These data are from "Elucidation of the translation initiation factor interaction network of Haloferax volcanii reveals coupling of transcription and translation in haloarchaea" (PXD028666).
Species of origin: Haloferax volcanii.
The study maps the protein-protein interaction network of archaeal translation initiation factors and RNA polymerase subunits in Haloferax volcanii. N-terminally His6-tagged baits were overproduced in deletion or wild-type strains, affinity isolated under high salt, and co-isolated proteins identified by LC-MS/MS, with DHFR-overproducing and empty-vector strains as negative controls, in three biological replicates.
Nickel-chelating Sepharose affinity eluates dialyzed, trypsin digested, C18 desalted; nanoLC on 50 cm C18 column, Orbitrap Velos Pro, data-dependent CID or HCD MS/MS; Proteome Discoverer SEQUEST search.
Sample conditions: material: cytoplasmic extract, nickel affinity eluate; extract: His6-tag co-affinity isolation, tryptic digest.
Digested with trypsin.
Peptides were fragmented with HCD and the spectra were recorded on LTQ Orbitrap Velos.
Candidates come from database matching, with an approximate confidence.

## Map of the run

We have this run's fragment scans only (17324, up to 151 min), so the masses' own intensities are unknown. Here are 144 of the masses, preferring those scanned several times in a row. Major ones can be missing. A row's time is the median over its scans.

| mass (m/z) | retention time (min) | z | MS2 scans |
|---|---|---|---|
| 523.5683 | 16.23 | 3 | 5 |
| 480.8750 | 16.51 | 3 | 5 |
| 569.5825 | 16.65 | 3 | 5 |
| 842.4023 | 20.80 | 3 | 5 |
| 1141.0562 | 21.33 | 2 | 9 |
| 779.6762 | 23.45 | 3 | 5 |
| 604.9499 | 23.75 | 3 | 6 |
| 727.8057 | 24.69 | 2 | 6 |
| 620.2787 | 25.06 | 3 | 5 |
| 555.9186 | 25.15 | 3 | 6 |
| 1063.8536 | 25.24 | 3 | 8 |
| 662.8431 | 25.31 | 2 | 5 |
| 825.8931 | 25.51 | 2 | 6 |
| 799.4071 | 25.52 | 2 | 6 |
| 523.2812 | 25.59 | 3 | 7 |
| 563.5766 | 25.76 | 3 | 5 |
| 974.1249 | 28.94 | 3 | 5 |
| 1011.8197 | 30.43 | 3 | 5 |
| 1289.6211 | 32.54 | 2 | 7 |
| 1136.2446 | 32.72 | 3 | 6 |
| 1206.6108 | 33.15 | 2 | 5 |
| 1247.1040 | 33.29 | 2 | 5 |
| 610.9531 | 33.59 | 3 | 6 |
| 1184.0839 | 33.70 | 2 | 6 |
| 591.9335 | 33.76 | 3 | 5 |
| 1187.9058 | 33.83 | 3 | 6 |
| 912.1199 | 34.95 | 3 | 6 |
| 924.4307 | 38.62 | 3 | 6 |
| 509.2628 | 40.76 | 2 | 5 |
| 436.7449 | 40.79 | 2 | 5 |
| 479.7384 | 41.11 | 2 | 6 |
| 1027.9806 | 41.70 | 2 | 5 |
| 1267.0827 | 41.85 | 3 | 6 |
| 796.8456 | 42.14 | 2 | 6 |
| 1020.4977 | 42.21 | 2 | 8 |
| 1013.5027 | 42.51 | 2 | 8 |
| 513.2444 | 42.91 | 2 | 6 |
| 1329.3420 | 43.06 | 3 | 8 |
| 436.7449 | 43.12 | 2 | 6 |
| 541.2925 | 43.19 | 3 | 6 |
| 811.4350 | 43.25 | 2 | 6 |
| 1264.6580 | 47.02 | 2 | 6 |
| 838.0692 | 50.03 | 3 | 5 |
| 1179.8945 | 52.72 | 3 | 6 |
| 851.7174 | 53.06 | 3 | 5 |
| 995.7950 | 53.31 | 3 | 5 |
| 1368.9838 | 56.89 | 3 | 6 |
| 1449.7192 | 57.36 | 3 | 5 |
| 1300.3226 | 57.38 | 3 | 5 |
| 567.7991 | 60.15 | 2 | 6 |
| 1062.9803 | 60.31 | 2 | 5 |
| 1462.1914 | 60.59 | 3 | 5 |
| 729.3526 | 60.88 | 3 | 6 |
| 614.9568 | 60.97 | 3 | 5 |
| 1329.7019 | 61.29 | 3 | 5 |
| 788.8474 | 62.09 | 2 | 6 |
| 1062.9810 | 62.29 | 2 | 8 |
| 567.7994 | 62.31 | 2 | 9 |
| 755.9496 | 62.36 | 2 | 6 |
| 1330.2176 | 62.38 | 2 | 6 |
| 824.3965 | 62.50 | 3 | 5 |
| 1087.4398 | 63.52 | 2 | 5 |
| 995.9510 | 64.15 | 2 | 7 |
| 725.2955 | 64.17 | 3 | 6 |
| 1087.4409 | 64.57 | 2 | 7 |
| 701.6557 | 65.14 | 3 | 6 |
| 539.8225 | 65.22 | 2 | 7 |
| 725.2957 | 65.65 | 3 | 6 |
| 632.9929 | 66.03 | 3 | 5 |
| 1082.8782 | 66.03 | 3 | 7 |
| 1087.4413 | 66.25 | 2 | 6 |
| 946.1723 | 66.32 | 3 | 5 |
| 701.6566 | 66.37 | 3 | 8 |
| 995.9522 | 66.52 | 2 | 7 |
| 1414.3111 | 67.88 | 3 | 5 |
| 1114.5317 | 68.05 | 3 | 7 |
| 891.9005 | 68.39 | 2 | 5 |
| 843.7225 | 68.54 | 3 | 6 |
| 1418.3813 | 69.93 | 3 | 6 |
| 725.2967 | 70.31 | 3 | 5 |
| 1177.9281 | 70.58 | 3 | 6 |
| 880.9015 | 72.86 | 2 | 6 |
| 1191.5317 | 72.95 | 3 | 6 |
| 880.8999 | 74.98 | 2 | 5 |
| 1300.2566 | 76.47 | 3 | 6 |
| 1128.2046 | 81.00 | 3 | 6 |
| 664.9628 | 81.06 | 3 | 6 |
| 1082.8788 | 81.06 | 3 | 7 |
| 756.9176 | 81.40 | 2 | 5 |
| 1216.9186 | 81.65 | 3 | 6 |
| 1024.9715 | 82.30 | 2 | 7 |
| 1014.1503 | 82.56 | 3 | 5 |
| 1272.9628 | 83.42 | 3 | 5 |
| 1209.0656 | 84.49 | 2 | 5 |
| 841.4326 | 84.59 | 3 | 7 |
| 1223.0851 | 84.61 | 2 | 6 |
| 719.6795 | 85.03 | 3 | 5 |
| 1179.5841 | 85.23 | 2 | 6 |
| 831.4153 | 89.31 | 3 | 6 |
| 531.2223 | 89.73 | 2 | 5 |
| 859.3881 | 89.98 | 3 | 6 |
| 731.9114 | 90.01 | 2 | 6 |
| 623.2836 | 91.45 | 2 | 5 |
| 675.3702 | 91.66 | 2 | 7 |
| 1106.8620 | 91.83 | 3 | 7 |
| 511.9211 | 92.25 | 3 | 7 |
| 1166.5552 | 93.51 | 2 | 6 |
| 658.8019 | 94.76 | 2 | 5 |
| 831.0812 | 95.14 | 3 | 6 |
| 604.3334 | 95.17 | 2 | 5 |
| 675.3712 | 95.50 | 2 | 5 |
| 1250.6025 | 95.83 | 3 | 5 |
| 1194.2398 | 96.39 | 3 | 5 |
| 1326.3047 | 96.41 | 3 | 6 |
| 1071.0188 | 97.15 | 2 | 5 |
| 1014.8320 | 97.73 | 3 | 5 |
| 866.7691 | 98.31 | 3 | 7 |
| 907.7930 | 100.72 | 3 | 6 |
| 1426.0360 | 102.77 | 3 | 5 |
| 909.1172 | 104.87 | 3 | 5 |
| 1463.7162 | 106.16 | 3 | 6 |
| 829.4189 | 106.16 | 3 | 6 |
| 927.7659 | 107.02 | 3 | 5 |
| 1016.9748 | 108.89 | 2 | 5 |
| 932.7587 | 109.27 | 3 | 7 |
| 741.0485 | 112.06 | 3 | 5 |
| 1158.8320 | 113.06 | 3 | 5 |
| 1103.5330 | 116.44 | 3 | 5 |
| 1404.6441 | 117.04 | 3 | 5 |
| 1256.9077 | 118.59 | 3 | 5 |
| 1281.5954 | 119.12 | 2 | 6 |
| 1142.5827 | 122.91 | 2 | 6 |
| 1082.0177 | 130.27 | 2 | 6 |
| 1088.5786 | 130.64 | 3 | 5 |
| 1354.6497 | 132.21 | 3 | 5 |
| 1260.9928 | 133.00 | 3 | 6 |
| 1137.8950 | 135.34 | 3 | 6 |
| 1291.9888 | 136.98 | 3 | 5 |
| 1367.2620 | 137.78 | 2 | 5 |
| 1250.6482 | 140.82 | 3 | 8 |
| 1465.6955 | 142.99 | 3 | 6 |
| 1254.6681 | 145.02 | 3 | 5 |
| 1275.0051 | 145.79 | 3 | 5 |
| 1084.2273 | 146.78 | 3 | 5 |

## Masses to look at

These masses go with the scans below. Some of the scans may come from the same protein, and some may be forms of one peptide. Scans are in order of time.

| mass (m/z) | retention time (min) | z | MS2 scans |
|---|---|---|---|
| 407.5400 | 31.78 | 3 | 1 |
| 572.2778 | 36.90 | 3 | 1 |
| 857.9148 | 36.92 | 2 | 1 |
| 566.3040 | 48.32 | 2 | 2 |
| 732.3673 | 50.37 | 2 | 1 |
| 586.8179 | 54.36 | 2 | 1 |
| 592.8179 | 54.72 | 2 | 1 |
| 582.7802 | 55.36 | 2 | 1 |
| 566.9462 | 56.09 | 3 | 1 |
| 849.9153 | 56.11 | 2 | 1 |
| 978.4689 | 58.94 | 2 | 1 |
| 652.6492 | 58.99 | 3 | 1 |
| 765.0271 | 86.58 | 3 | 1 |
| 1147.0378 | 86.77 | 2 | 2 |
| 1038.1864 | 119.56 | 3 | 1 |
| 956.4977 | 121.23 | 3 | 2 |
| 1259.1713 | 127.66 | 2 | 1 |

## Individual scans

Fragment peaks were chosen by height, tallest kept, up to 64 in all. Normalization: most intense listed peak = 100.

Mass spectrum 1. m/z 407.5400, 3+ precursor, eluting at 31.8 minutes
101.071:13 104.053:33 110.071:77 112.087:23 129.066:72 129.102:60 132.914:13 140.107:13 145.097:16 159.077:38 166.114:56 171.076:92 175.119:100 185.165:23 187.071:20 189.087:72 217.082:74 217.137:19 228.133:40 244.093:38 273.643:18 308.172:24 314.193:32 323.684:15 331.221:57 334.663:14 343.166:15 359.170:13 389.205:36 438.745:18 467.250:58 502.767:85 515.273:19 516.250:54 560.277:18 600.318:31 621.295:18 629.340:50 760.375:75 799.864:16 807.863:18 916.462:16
Peak identities:
y1 175.119
y2 331.221
y2++ 166.114
y5++ 323.684
y6++ 389.205
y8++ 467.250
y9++ 502.767
y10++ 560.277
b2 217.082
y2-NH3 314.193
y4-H2O 515.273
y4-NH3 516.250
y5-NH3 629.340
y6-NH3 760.375
y8-NH3 916.462
a2 189.087
int. AG-CO 101.071
int. AG 129.066
int. DA-CO 159.077
int. DA 187.071
int. AGV 228.133
int. DAG 244.093
int. SDR 359.170
imm M 104.053
imm R-NH3 112.087
Best match: TDAGVMLSDRR
Certainty: 99%

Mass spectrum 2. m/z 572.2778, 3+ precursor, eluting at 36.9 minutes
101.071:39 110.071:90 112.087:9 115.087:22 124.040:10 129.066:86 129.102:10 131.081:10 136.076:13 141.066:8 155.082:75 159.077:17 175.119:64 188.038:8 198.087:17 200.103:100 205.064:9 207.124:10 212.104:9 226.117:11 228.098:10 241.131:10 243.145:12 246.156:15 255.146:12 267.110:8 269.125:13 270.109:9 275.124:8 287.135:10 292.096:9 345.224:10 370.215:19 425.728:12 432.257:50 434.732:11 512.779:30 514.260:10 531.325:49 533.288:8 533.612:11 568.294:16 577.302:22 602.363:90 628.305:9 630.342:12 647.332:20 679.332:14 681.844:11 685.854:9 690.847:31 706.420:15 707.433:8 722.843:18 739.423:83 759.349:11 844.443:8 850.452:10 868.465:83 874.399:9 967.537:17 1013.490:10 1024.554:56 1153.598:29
Peak identities:
y1 175.119
y2 246.156
y3 345.224
y4 432.257
y5 531.325
y6 602.363
y7 739.423
y7++ 370.215
y8 868.465
y8++ 434.732
y9 967.537
y10 1024.554
y10++ 512.779
y11 1153.598
y11++ 577.302
y13++ 679.332
y14++ 722.843
b2 129.066
b3 200.103
y8-H2O 850.452
y8-H2O++ 425.728
y11-H2O++ 568.294
y13-CH4SO++ 647.332
y14-CH4SO++ 690.847
a2 101.071
int. AS-CO 131.081
int. AS-H2O 141.066
int. AS 159.077
int. GM(ox) 205.064
int. EH 267.110
int. GAAS 287.135
int. SGM(ox) 292.096
imm H 110.071
imm R-NH3 112.087
Best match: AGAASGM(ox)EGVEHAVSVAR
Certainty: 99%

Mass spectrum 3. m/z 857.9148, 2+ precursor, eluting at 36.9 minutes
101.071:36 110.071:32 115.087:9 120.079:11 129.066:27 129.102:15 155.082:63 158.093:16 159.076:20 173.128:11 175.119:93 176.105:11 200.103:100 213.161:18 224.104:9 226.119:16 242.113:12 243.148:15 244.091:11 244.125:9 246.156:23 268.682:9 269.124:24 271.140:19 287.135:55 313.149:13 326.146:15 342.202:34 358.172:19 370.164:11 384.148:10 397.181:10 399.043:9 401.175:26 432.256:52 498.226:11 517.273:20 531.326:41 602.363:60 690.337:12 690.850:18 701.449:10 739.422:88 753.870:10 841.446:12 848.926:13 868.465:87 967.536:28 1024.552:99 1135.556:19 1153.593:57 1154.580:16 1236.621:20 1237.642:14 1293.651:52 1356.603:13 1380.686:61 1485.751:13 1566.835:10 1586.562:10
The same neutral mass as scan 2, at another charge and at about the same time. The peaks in common include that scan's y4, y5, y6, y7, y8, y9, y10 and y11.
Peak identities:
y1 175.119
y2 246.156
y4 432.256
y5 531.326
y6 602.363
y7 739.422
y8 868.465
y9 967.536
y10 1024.552
y11 1153.593
b2 129.066
b3 200.103
b4 271.140
b5 358.172
y1-NH3 158.093
y13-CH4SO 1293.651
y14-CH4SO 1380.686
b6-H2O 397.181
a2 101.071
a4 243.148
int. AS 159.076
int. GAAS 287.135
imm H 110.071
Best match: AGAASGM(ox)EGVEHAVSVAR
Certainty: 99%

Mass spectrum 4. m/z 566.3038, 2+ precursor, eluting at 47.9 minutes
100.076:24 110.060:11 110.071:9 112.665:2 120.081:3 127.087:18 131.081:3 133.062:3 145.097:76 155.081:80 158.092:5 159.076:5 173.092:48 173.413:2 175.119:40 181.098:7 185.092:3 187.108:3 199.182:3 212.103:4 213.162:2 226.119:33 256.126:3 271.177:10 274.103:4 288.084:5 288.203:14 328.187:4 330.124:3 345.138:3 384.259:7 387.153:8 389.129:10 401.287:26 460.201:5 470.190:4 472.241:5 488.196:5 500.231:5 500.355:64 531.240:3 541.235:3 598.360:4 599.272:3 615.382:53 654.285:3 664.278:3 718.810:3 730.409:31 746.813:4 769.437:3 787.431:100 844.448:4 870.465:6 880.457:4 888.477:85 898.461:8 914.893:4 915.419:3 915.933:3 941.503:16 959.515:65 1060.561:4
Peak identities:
y1 175.119
y2 288.203
y3 401.287
y4 500.355
y5 615.382
y6 730.409
y7 787.431
y8 888.477
y9 959.515
y10 1060.561
b2 173.092
y1-NH3 158.092
y2-NH3 271.177
y3-NH3 384.259
y5-NH3 598.360
y8-H2O 870.465
y9-H2O 941.503
b2-H2O 155.081
b3-H2O 226.119
a2 145.097
int. TG-CO 131.081
int. TG 159.076
int. VL 213.162
int. TGD 274.103
int. GDD 288.084
int. DVL 328.187
int. ATGD 345.138
int. GDDV 387.153
int. TGDD 389.129
Best match: ATATGDDVLIR
Certainty: 99%

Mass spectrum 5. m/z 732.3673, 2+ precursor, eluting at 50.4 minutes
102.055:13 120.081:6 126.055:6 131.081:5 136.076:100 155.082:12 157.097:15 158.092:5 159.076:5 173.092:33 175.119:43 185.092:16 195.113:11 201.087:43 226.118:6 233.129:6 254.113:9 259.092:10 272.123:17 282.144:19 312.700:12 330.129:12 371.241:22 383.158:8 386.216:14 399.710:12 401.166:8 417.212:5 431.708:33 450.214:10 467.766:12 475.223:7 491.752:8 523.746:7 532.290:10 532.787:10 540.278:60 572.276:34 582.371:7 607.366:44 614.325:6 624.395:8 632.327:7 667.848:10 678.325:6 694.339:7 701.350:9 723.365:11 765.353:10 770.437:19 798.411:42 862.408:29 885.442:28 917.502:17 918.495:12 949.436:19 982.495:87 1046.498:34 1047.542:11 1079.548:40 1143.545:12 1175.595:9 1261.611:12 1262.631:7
Peak identities:
y1 175.119
y3 371.241
y5 624.395
y7++ 467.766
y8++ 532.290
y10++ 632.327
y11++ 667.848
b2 201.087
b3 272.123
b4 401.166
y1-NH3 158.092
y5-NH3 607.366
y6-NH3 770.437
y7-NH3 917.502
y9-NH3 1175.595
b3-H2O 254.113
b4-H2O 383.158
a1 102.055
a2 173.092
prec-H2O++ 723.365
int. AEE 330.129
imm F 120.081
imm Y 136.076
y8++ 13C 532.787
Best match: EAAEEFYPRPVR
Certainty: 99%
Looks chimeric with: SAYPPSPSLDM(ox)AGR (2+), giving b2 159.076, y4 450.214, y6 678.325, y7 765.353, y8 862.408, y9 949.436, y10 1046.498, y11 1143.545

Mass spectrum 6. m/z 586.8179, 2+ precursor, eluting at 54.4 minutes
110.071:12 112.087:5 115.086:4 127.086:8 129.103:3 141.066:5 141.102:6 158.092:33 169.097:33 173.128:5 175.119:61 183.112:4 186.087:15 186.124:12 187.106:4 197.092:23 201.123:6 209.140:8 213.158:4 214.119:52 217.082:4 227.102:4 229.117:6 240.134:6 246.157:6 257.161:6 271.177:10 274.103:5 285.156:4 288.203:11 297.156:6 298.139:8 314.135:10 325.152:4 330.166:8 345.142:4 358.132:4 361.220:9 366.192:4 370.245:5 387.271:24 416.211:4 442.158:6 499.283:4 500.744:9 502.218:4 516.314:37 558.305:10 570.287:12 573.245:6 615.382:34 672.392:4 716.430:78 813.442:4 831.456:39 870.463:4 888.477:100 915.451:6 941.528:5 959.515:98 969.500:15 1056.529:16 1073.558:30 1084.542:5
Peak identities:
y1 175.119
y2 288.203
y3 387.271
y4 516.314
y5 615.382
y6 716.430
y7 831.456
y8 888.477
y9 959.515
y10 1073.558
b2 214.119
b3 285.156
y1-NH3 158.092
y2-NH3 271.177
y3-NH3 370.245
y4-NH3 499.283
y7-H2O 813.442
y8-H2O 870.463
y10-NH3 1056.529
b2-NH3 197.092
b4-NH3 325.152
a2 186.124
a3 257.161
int. TV-CO 173.128
int. TV-H2O 183.112
int. NA 186.087
int. TV 201.123
int. VL 213.158
int. DT 217.082
int. VE 229.117
int. GDT 274.103
int. TVE 330.166
int. AGDT 345.142
imm R-NH3 112.087
Best match: VNAGDTVEVLR
Certainty: 99%

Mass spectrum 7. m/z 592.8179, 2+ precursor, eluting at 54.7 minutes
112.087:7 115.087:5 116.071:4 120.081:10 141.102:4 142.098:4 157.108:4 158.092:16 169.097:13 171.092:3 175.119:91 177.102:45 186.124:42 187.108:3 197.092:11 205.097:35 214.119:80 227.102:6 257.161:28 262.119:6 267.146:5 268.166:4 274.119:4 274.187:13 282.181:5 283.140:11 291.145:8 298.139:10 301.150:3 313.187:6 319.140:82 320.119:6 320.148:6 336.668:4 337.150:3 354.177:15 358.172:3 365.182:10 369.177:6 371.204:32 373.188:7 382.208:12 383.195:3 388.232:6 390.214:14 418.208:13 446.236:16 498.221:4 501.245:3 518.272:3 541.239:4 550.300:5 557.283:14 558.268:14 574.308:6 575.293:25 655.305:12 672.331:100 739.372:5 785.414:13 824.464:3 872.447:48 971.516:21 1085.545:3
Peak identities:
y1 175.119
y4 446.236
y6 672.331
y6++ 336.668
y7 785.414
y8 872.447
y9 971.516
b2 214.119
b3 313.187
y1-H2O 157.108
y1-NH3 158.092
y3-NH3 358.172
y6-NH3 655.305
b2-NH3 197.092
b4-H2O 382.208
b4-NH3 383.195
a2 186.124
int. VS-H2O 169.097
int. VS 187.108
int. PE 227.102
int. NVS-H2O 283.140
int. PEA 298.139
int. NVS 301.150
int. PEAA 369.177
int. PEAAE 498.221
imm R-NH3 112.087
Best match: VNVSIPEAAER
Certainty: 99%

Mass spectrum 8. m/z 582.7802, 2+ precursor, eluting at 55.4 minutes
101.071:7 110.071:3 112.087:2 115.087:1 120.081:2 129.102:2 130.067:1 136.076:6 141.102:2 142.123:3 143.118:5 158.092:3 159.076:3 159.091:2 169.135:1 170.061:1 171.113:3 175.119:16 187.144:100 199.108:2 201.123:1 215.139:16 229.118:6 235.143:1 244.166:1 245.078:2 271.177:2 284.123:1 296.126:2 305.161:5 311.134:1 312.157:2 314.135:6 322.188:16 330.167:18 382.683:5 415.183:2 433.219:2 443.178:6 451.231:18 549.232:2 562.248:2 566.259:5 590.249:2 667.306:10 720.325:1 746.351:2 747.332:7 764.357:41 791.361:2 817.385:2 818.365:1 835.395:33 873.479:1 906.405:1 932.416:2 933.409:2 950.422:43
Peak identities:
y1 175.119
y2 322.188
y3 451.231
y4 566.259
y5 667.306
y6 764.357
y6++ 382.683
y7 835.395
y8 950.422
b2 215.139
b3 330.167
y1-NH3 158.092
y2-NH3 305.161
y3-H2O 433.219
y4-NH3 549.232
y6-H2O 746.351
y6-NH3 747.332
y7-H2O 817.385
y7-NH3 818.365
y8-H2O 932.416
b3-H2O 312.157
a2 187.144
int. PT-CO 171.113
int. PT 199.108
int. LD-CO 201.123
int. LD 229.118
int. DE 245.078
int. DAP 284.123
int. PTD-H2O 296.126
int. PTD 314.135
int. PTDE 443.178
int. PTDEF 590.249
imm R-NH3 112.087
imm F 120.081
Best match: TLDAPTDEFR
Certainty: 99%

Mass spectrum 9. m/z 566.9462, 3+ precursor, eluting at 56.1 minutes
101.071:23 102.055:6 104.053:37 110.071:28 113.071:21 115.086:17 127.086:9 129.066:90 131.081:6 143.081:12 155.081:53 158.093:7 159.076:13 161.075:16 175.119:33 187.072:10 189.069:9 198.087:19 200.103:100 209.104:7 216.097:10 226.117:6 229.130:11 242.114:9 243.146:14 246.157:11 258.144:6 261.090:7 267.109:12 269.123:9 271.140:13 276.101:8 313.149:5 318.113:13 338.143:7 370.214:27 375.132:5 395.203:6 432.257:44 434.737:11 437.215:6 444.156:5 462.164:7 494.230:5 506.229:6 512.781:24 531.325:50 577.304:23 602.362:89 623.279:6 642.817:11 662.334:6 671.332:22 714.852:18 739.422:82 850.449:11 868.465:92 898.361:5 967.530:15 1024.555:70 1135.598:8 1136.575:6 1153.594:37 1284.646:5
Compared with scan 2, the neutral mass is about 15.99 Da lighter. The peaks in common include scan 2's y7++, y8, y8++, y9, y10, y10++, y11 and y11++. Moved by the same mass, divided by the ion's charge: scan 2's y13++ to 671.332, y14++ to 714.852.
Peak identities:
y1 175.119
y2 246.157
y4 432.257
y5 531.325
y6 602.362
y7 739.422
y7++ 370.214
y8 868.465
y8++ 434.737
y9 967.530
y10 1024.555
y10++ 512.781
y11 1153.594
y11++ 577.304
y12 1284.646
y12++ 642.817
y13++ 671.332
y14++ 714.852
b2 129.066
b3 200.103
b4 271.140
y1-NH3 158.093
y2-NH3 229.130
y8-H2O 850.449
y11-NH3 1136.575
y13-H2O++ 662.334
a2 101.071
a4 243.146
int. AA-CO 115.086
int. AS-CO 131.081
int. AA 143.081
int. AS 159.076
int. GM-CO 161.075
int. EG 187.072
int. GM 189.069
int. ASG-H2O 198.087
int. HA 209.104
int. ASG 216.097
int. AVS 258.144
int. ME 261.090
int. EH 267.109
int. SGM 276.101
int. GME 318.113
int. GMEG 375.132
int. HAVS 395.203
int. VEHA 437.215
imm E 102.055
imm M 104.053
imm H 110.071
Best match: AGAASGMEGVEHAVSVAR
Certainty: 99%

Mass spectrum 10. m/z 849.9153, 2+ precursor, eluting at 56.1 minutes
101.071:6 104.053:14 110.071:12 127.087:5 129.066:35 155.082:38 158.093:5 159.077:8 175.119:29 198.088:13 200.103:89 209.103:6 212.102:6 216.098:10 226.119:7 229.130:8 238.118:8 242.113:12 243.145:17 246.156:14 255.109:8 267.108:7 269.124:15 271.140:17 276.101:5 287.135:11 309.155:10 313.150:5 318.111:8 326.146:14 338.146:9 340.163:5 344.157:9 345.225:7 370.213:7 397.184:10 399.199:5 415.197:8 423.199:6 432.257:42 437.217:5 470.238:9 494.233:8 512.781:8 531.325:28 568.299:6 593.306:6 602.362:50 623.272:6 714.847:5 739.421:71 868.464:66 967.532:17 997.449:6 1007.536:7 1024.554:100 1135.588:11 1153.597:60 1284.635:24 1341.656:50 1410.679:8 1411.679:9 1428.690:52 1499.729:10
The same neutral mass as scan 9, at another charge and at about the same time. Recurring here: that scan's y7, y8, y9, y10, y10++, y11, y12 and y14++.
Peak identities:
y1 175.119
y2 246.156
y3 345.225
y4 432.257
y5 531.325
y6 602.362
y7 739.421
y8 868.464
y9 967.532
y10 1024.554
y10++ 512.781
y11 1153.597
y12 1284.635
y13 1341.656
y14 1428.690
y14++ 714.847
y15 1499.729
b2 129.066
b3 200.103
b4 271.140
b6 415.197
y1-NH3 158.093
y2-NH3 229.130
y10-NH3 1007.536
y11-H2O 1135.588
y11-H2O++ 568.299
y14-H2O 1410.679
b5-H2O 340.163
b6-H2O 397.184
a2 101.071
a4 243.145
int. AS 159.077
int. ASG-H2O 198.088
int. HA 209.103
int. ASG 216.098
int. EH 267.108
int. SGM 276.101
int. GAAS 287.135
int. GME 318.111
int. EHA 338.146
int. GVEH 423.199
int. VEHA 437.217
imm M 104.053
imm H 110.071
y14-H2O 13C 1411.679
Best match: AGAASGMEGVEHAVSVAR
Certainty: 99%

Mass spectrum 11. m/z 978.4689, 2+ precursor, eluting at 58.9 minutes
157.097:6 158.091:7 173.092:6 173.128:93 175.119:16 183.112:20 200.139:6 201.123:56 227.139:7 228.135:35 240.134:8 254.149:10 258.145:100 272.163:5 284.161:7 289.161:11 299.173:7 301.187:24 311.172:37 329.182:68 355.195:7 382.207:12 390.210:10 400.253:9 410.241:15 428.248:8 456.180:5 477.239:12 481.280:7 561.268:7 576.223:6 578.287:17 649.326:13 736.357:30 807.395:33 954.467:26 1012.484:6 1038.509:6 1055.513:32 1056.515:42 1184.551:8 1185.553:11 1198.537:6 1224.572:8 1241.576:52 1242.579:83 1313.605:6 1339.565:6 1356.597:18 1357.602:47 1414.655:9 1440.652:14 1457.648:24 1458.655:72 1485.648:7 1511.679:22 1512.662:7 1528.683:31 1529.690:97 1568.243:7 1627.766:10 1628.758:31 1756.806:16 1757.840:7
Peak identities:
y1 175.119
y3 289.161
y4 390.210
y5 477.239
y6 578.287
y7 649.326
y8 736.357
y9 807.395
y10 954.467
y11 1055.513
y12 1184.551
y13 1241.576
y14 1356.597
y15 1457.648
y16 1528.683
y17 1627.766
b2 201.123
b3 258.145
b4 329.182
b5 428.248
y1-NH3 158.091
y6-NH3 561.268
y14-NH3 1339.565
b2-H2O 183.112
b3-H2O 240.134
b4-H2O 311.172
b5-H2O 410.241
b6-H2O 481.280
a2 173.128
a4 301.187
a5 400.253
int. VG 157.097
int. AT 173.092
int. VGA 228.135
int. VAT-H2O 254.149
int. VAT 272.163
int. GAVA 299.173
y12 13C 1185.553
Best match: TVGAVATDGETFASATSTGGR
Certainty: 99%

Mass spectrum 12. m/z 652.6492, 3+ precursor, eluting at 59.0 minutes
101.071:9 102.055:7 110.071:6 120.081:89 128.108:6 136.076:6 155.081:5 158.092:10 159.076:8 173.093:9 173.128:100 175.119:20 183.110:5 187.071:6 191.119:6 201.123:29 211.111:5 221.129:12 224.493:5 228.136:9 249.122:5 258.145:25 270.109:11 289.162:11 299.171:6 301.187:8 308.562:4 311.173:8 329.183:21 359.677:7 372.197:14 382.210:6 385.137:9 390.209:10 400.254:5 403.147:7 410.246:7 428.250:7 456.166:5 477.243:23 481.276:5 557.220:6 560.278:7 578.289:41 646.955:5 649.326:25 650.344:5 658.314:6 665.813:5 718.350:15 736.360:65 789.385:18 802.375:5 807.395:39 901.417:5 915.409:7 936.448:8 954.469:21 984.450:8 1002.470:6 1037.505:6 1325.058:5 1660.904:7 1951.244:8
The same neutral mass as scan 11, at another charge and at about the same time. Recurring here: scan 11's y3, y4, y5, y6, y7, y8, y9 and y10.
Peak identities:
y1 175.119
y3 289.162
y4 390.209
y5 477.243
y6 578.289
y7 649.326
y8 736.360
y9 807.395
y10 954.469
b2 201.123
b3 258.145
b4 329.183
b5 428.250
b11 1002.470
y1-NH3 158.092
y4-H2O 372.197
y6-H2O 560.278
y8-H2O 718.350
y8-H2O++ 359.677
y9-H2O 789.385
y10-H2O 936.448
y11-H2O 1037.505
b2-H2O 183.110
b4-H2O 311.173
b6-H2O 481.276
a2 173.128
a4 301.187
a5 400.254
int. AT-H2O 155.081
int. AS 159.076
int. AT 173.093
int. GE 187.071
int. TF-CO 221.129
int. VGA 228.136
int. TF 249.122
int. GAVA 299.171
int. TDGE 403.147
imm E 102.055
imm F 120.081
Best match: TVGAVATDGETFASATSTGGR
Certainty: 99%

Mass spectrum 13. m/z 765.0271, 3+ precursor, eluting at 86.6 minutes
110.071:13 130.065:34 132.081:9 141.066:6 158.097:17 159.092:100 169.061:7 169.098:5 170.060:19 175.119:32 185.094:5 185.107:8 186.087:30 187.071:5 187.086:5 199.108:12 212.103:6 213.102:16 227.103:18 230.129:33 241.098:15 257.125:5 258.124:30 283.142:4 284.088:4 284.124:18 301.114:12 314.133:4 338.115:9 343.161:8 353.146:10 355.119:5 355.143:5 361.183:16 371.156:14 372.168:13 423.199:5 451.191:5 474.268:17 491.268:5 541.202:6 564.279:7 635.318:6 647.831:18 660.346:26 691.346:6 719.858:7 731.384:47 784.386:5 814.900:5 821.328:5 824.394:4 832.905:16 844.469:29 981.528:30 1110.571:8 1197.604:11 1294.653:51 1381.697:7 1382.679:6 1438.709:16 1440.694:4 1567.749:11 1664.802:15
Peak identities:
y1 175.119
y3 361.183
y4 474.268
y5 660.346
y6 731.384
y7 844.469
y8 981.528
y8++ 491.268
y9 1110.571
y10 1197.604
y11 1294.653
y11++ 647.831
y12 1381.697
y12++ 691.346
y13 1438.709
y13++ 719.858
y14 1567.749
y14++ 784.386
y15 1664.802
y15++ 832.905
b2 258.124
b3 372.168
y15-NH3++ 824.394
b3-NH3 355.143
b5-NH3 541.202
a2 230.129
int. AP 169.098
int. AN 186.087
int. AD 187.071
int. PE-CO 199.108
int. PE 227.103
int. ANA 257.125
int. DAP 284.124
int. NAD 301.114
int. PSE 314.133
int. PEGS 371.156
int. PSEH 451.191
int. PSEHL 564.279
int. PSEHLA 635.318
imm H 110.071
imm W 159.092
Best match: WANADAPEGSPSEHLAWLADR
Certainty: 99%

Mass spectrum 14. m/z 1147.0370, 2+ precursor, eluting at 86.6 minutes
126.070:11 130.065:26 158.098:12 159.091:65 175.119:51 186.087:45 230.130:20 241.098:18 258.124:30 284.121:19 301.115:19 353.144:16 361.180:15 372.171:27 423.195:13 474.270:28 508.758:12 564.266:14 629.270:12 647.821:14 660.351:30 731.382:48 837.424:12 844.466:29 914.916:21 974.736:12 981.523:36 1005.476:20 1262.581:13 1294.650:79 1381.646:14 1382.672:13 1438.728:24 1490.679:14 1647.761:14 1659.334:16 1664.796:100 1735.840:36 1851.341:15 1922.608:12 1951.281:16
Same neutral mass as scan 13, in a different charge state and at about the same time. Recurring here: scan 13's y5, y6, y7, y8, y11, y11++, y13 and y15.
Peak identities:
y1 175.119
y3 361.180
y4 474.270
y5 660.351
y6 731.382
y7 844.466
y8 981.523
y11 1294.650
y11++ 647.821
y13 1438.728
y15 1664.796
y16 1735.840
b2 258.124
b3 372.171
b6 629.270
y15-NH3 1647.761
a2 230.130
int. AN 186.087
int. DAP 284.121
int. NAD 301.115
imm W 159.091
Best match: WANADAPEGSPSEHLAWLADR
Certainty: 99%

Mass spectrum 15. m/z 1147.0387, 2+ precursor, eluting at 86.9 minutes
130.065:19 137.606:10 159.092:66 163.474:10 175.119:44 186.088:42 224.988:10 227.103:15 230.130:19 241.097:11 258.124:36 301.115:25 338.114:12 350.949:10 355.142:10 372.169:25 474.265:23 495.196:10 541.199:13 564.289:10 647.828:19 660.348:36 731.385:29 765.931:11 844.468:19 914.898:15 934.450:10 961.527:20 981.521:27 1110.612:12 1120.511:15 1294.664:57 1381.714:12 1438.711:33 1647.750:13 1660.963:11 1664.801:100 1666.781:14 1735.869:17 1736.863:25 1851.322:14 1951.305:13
Same neutral mass as scan 13, at another charge and at about the same time. Recurring here: scan 13's y5, y6, y7, y8, y11, y11++, y13 and y15.
Peak identities:
y1 175.119
y4 474.265
y5 660.348
y6 731.385
y7 844.468
y8 981.521
y11 1294.664
y11++ 647.828
y13 1438.711
y15 1664.801
b2 258.124
b3 372.169
b3-NH3 355.142
b5-NH3 541.199
a2 230.130
int. AN 186.088
int. PE 227.103
int. NAD 301.115
imm W 159.092
Best match: WANADAPEGSPSEHLAWLADR
Certainty: 99%

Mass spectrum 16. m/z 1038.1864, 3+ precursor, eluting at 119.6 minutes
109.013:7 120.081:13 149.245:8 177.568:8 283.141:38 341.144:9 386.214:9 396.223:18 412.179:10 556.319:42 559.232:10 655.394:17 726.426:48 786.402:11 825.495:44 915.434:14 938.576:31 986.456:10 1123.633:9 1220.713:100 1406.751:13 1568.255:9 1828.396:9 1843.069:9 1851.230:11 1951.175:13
Peak identities:
y4 386.214
y6 556.319
y7 655.394
y8 726.426
y9 825.495
y10 938.576
y13 1220.713
y15 1406.751
b5 559.232
b7 786.402
b8 915.434
b3-H2O 341.144
b4-H2O 412.179
b18-H2O++ 986.456
int. PGQ 283.141
int. PGQL 396.223
imm F 120.081
Best match: EQTAEKVEATIEDFDGEPGQLVAVGLGPGR
Certainty: 90%

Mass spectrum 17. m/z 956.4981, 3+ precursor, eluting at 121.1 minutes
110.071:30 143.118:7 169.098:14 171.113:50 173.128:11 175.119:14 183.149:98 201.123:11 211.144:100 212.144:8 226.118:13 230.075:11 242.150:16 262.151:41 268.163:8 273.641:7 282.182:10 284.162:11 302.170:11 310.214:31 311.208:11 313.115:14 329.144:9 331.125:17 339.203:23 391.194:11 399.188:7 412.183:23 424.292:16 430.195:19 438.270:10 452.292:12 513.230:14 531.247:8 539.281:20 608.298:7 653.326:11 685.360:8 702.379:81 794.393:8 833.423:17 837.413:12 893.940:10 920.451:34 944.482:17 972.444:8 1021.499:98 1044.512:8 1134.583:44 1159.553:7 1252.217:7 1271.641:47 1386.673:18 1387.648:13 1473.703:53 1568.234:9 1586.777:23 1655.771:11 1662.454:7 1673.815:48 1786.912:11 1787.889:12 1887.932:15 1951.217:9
Peak identities:
y1 175.119
y2 262.151
y3 391.194
y6 702.379
y7 833.423
y8 920.451
y9 1021.499
y10 1134.583
y11 1271.641
y12 1386.673
y13 1473.703
y14 1586.777
y15 1673.815
y15++ 837.413
y16 1786.912
y17 1887.932
y17++ 944.482
b2 171.113
b3 242.150
b4 339.203
b5 452.292
a2 143.118
a4 311.208
a5 424.292
int. AP 169.098
int. TV-CO 173.128
int. PL-CO 183.149
int. TV 201.123
int. PL 211.144
int. GAP 226.118
int. APL 282.182
int. TVT-H2O 284.162
int. TVT 302.170
int. PLV 310.214
int. NDT-H2O 313.115
int. VND 329.144
int. NDT 331.125
int. VNDT 430.195
int. PLVND 539.281
imm H 110.071
Best match: LGAPLVNDTVTISLSDHLTSMPTIESR
Certainty: 99%

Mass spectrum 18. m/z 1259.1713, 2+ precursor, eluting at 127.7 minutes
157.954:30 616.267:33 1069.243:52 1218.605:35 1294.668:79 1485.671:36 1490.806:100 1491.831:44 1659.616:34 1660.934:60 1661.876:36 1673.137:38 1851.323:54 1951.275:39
Peak identities:
y12 1294.668
y14 1490.806
y16 1660.934
Best match: GASLGELTGAGLPVPPGFVVTASTYR
Certainty: 60%

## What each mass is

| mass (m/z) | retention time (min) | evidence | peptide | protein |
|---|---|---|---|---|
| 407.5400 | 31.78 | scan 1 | TDAGVMLSDRR | Plant-type L-asparaginase (A0A8T5BZ86) |
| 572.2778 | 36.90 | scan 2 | AGAASGM(ox)EGVEHAVSVAR | Plant-type L-asparaginase (A0A8T5BZ86) |
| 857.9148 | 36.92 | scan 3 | AGAASGM(ox)EGVEHAVSVAR | Plant-type L-asparaginase (A0A8T5BZ86) |
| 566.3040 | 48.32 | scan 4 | ATATGDDVLIR | ppsA |
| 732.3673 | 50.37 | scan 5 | EAAEEFYPRPVR | ppsA |
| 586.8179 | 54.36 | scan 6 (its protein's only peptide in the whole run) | VNAGDTVEVLR | rpl24 (rests on one peptide) |
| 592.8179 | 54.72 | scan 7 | VNVSIPEAAER | ppsA |
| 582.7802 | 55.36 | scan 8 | TLDAPTDEFR | ppsA |
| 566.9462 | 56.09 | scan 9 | AGAASGMEGVEHAVSVAR | Plant-type L-asparaginase (A0A8T5BZ86) |
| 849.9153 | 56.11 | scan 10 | AGAASGMEGVEHAVSVAR | Plant-type L-asparaginase (A0A8T5BZ86) |
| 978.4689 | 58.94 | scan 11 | TVGAVATDGETFASATSTGGR | Plant-type L-asparaginase (A0A8T5BZ86) |
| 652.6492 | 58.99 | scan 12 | TVGAVATDGETFASATSTGGR | Plant-type L-asparaginase (A0A8T5BZ86) |
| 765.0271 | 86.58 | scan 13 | WANADAPEGSPSEHLAWLADR | Plant-type L-asparaginase (A0A8T5BZ86) |
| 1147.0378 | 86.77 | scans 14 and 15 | WANADAPEGSPSEHLAWLADR | Plant-type L-asparaginase (A0A8T5BZ86) |
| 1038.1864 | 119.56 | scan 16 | EQTAEKVEATIEDFDGEPGQLVAVGLGPGR | cobJ |
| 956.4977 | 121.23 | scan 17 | LGAPLVNDTVTISLSDHLTSMPTIESR | cobJ |
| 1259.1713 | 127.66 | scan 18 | GASLGELTGAGLPVPPGFVVTASTYR (uncertain) | ppsA, if the peptide is right |

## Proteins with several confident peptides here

- Scans 1, 2, 3, 9, 10, 11, 12, 13, 14 and 15: 4 peptides of Plant-type L-asparaginase (JK351_04110, A0A8T5BZ86). These scans cover residues 69-97, 137-157 and 223-243 of its 342 residues.
- Scans 4, 5, 7 and 8: 4 peptides of Phosphoenolpyruvate synthase (ppsA, A0A558G8R4). These scans cover residues 334-344, 475-485, 532-543 and 546-555 of its 761 residues. Scan 18 may belong here too.
- Scans 16 and 17: 2 peptides of Precorrin-3B C(17)-methyltransferase (cobJ, A0A8T5BZC9). These scans cover residues 72-101 and 214-240 of its 344 residues.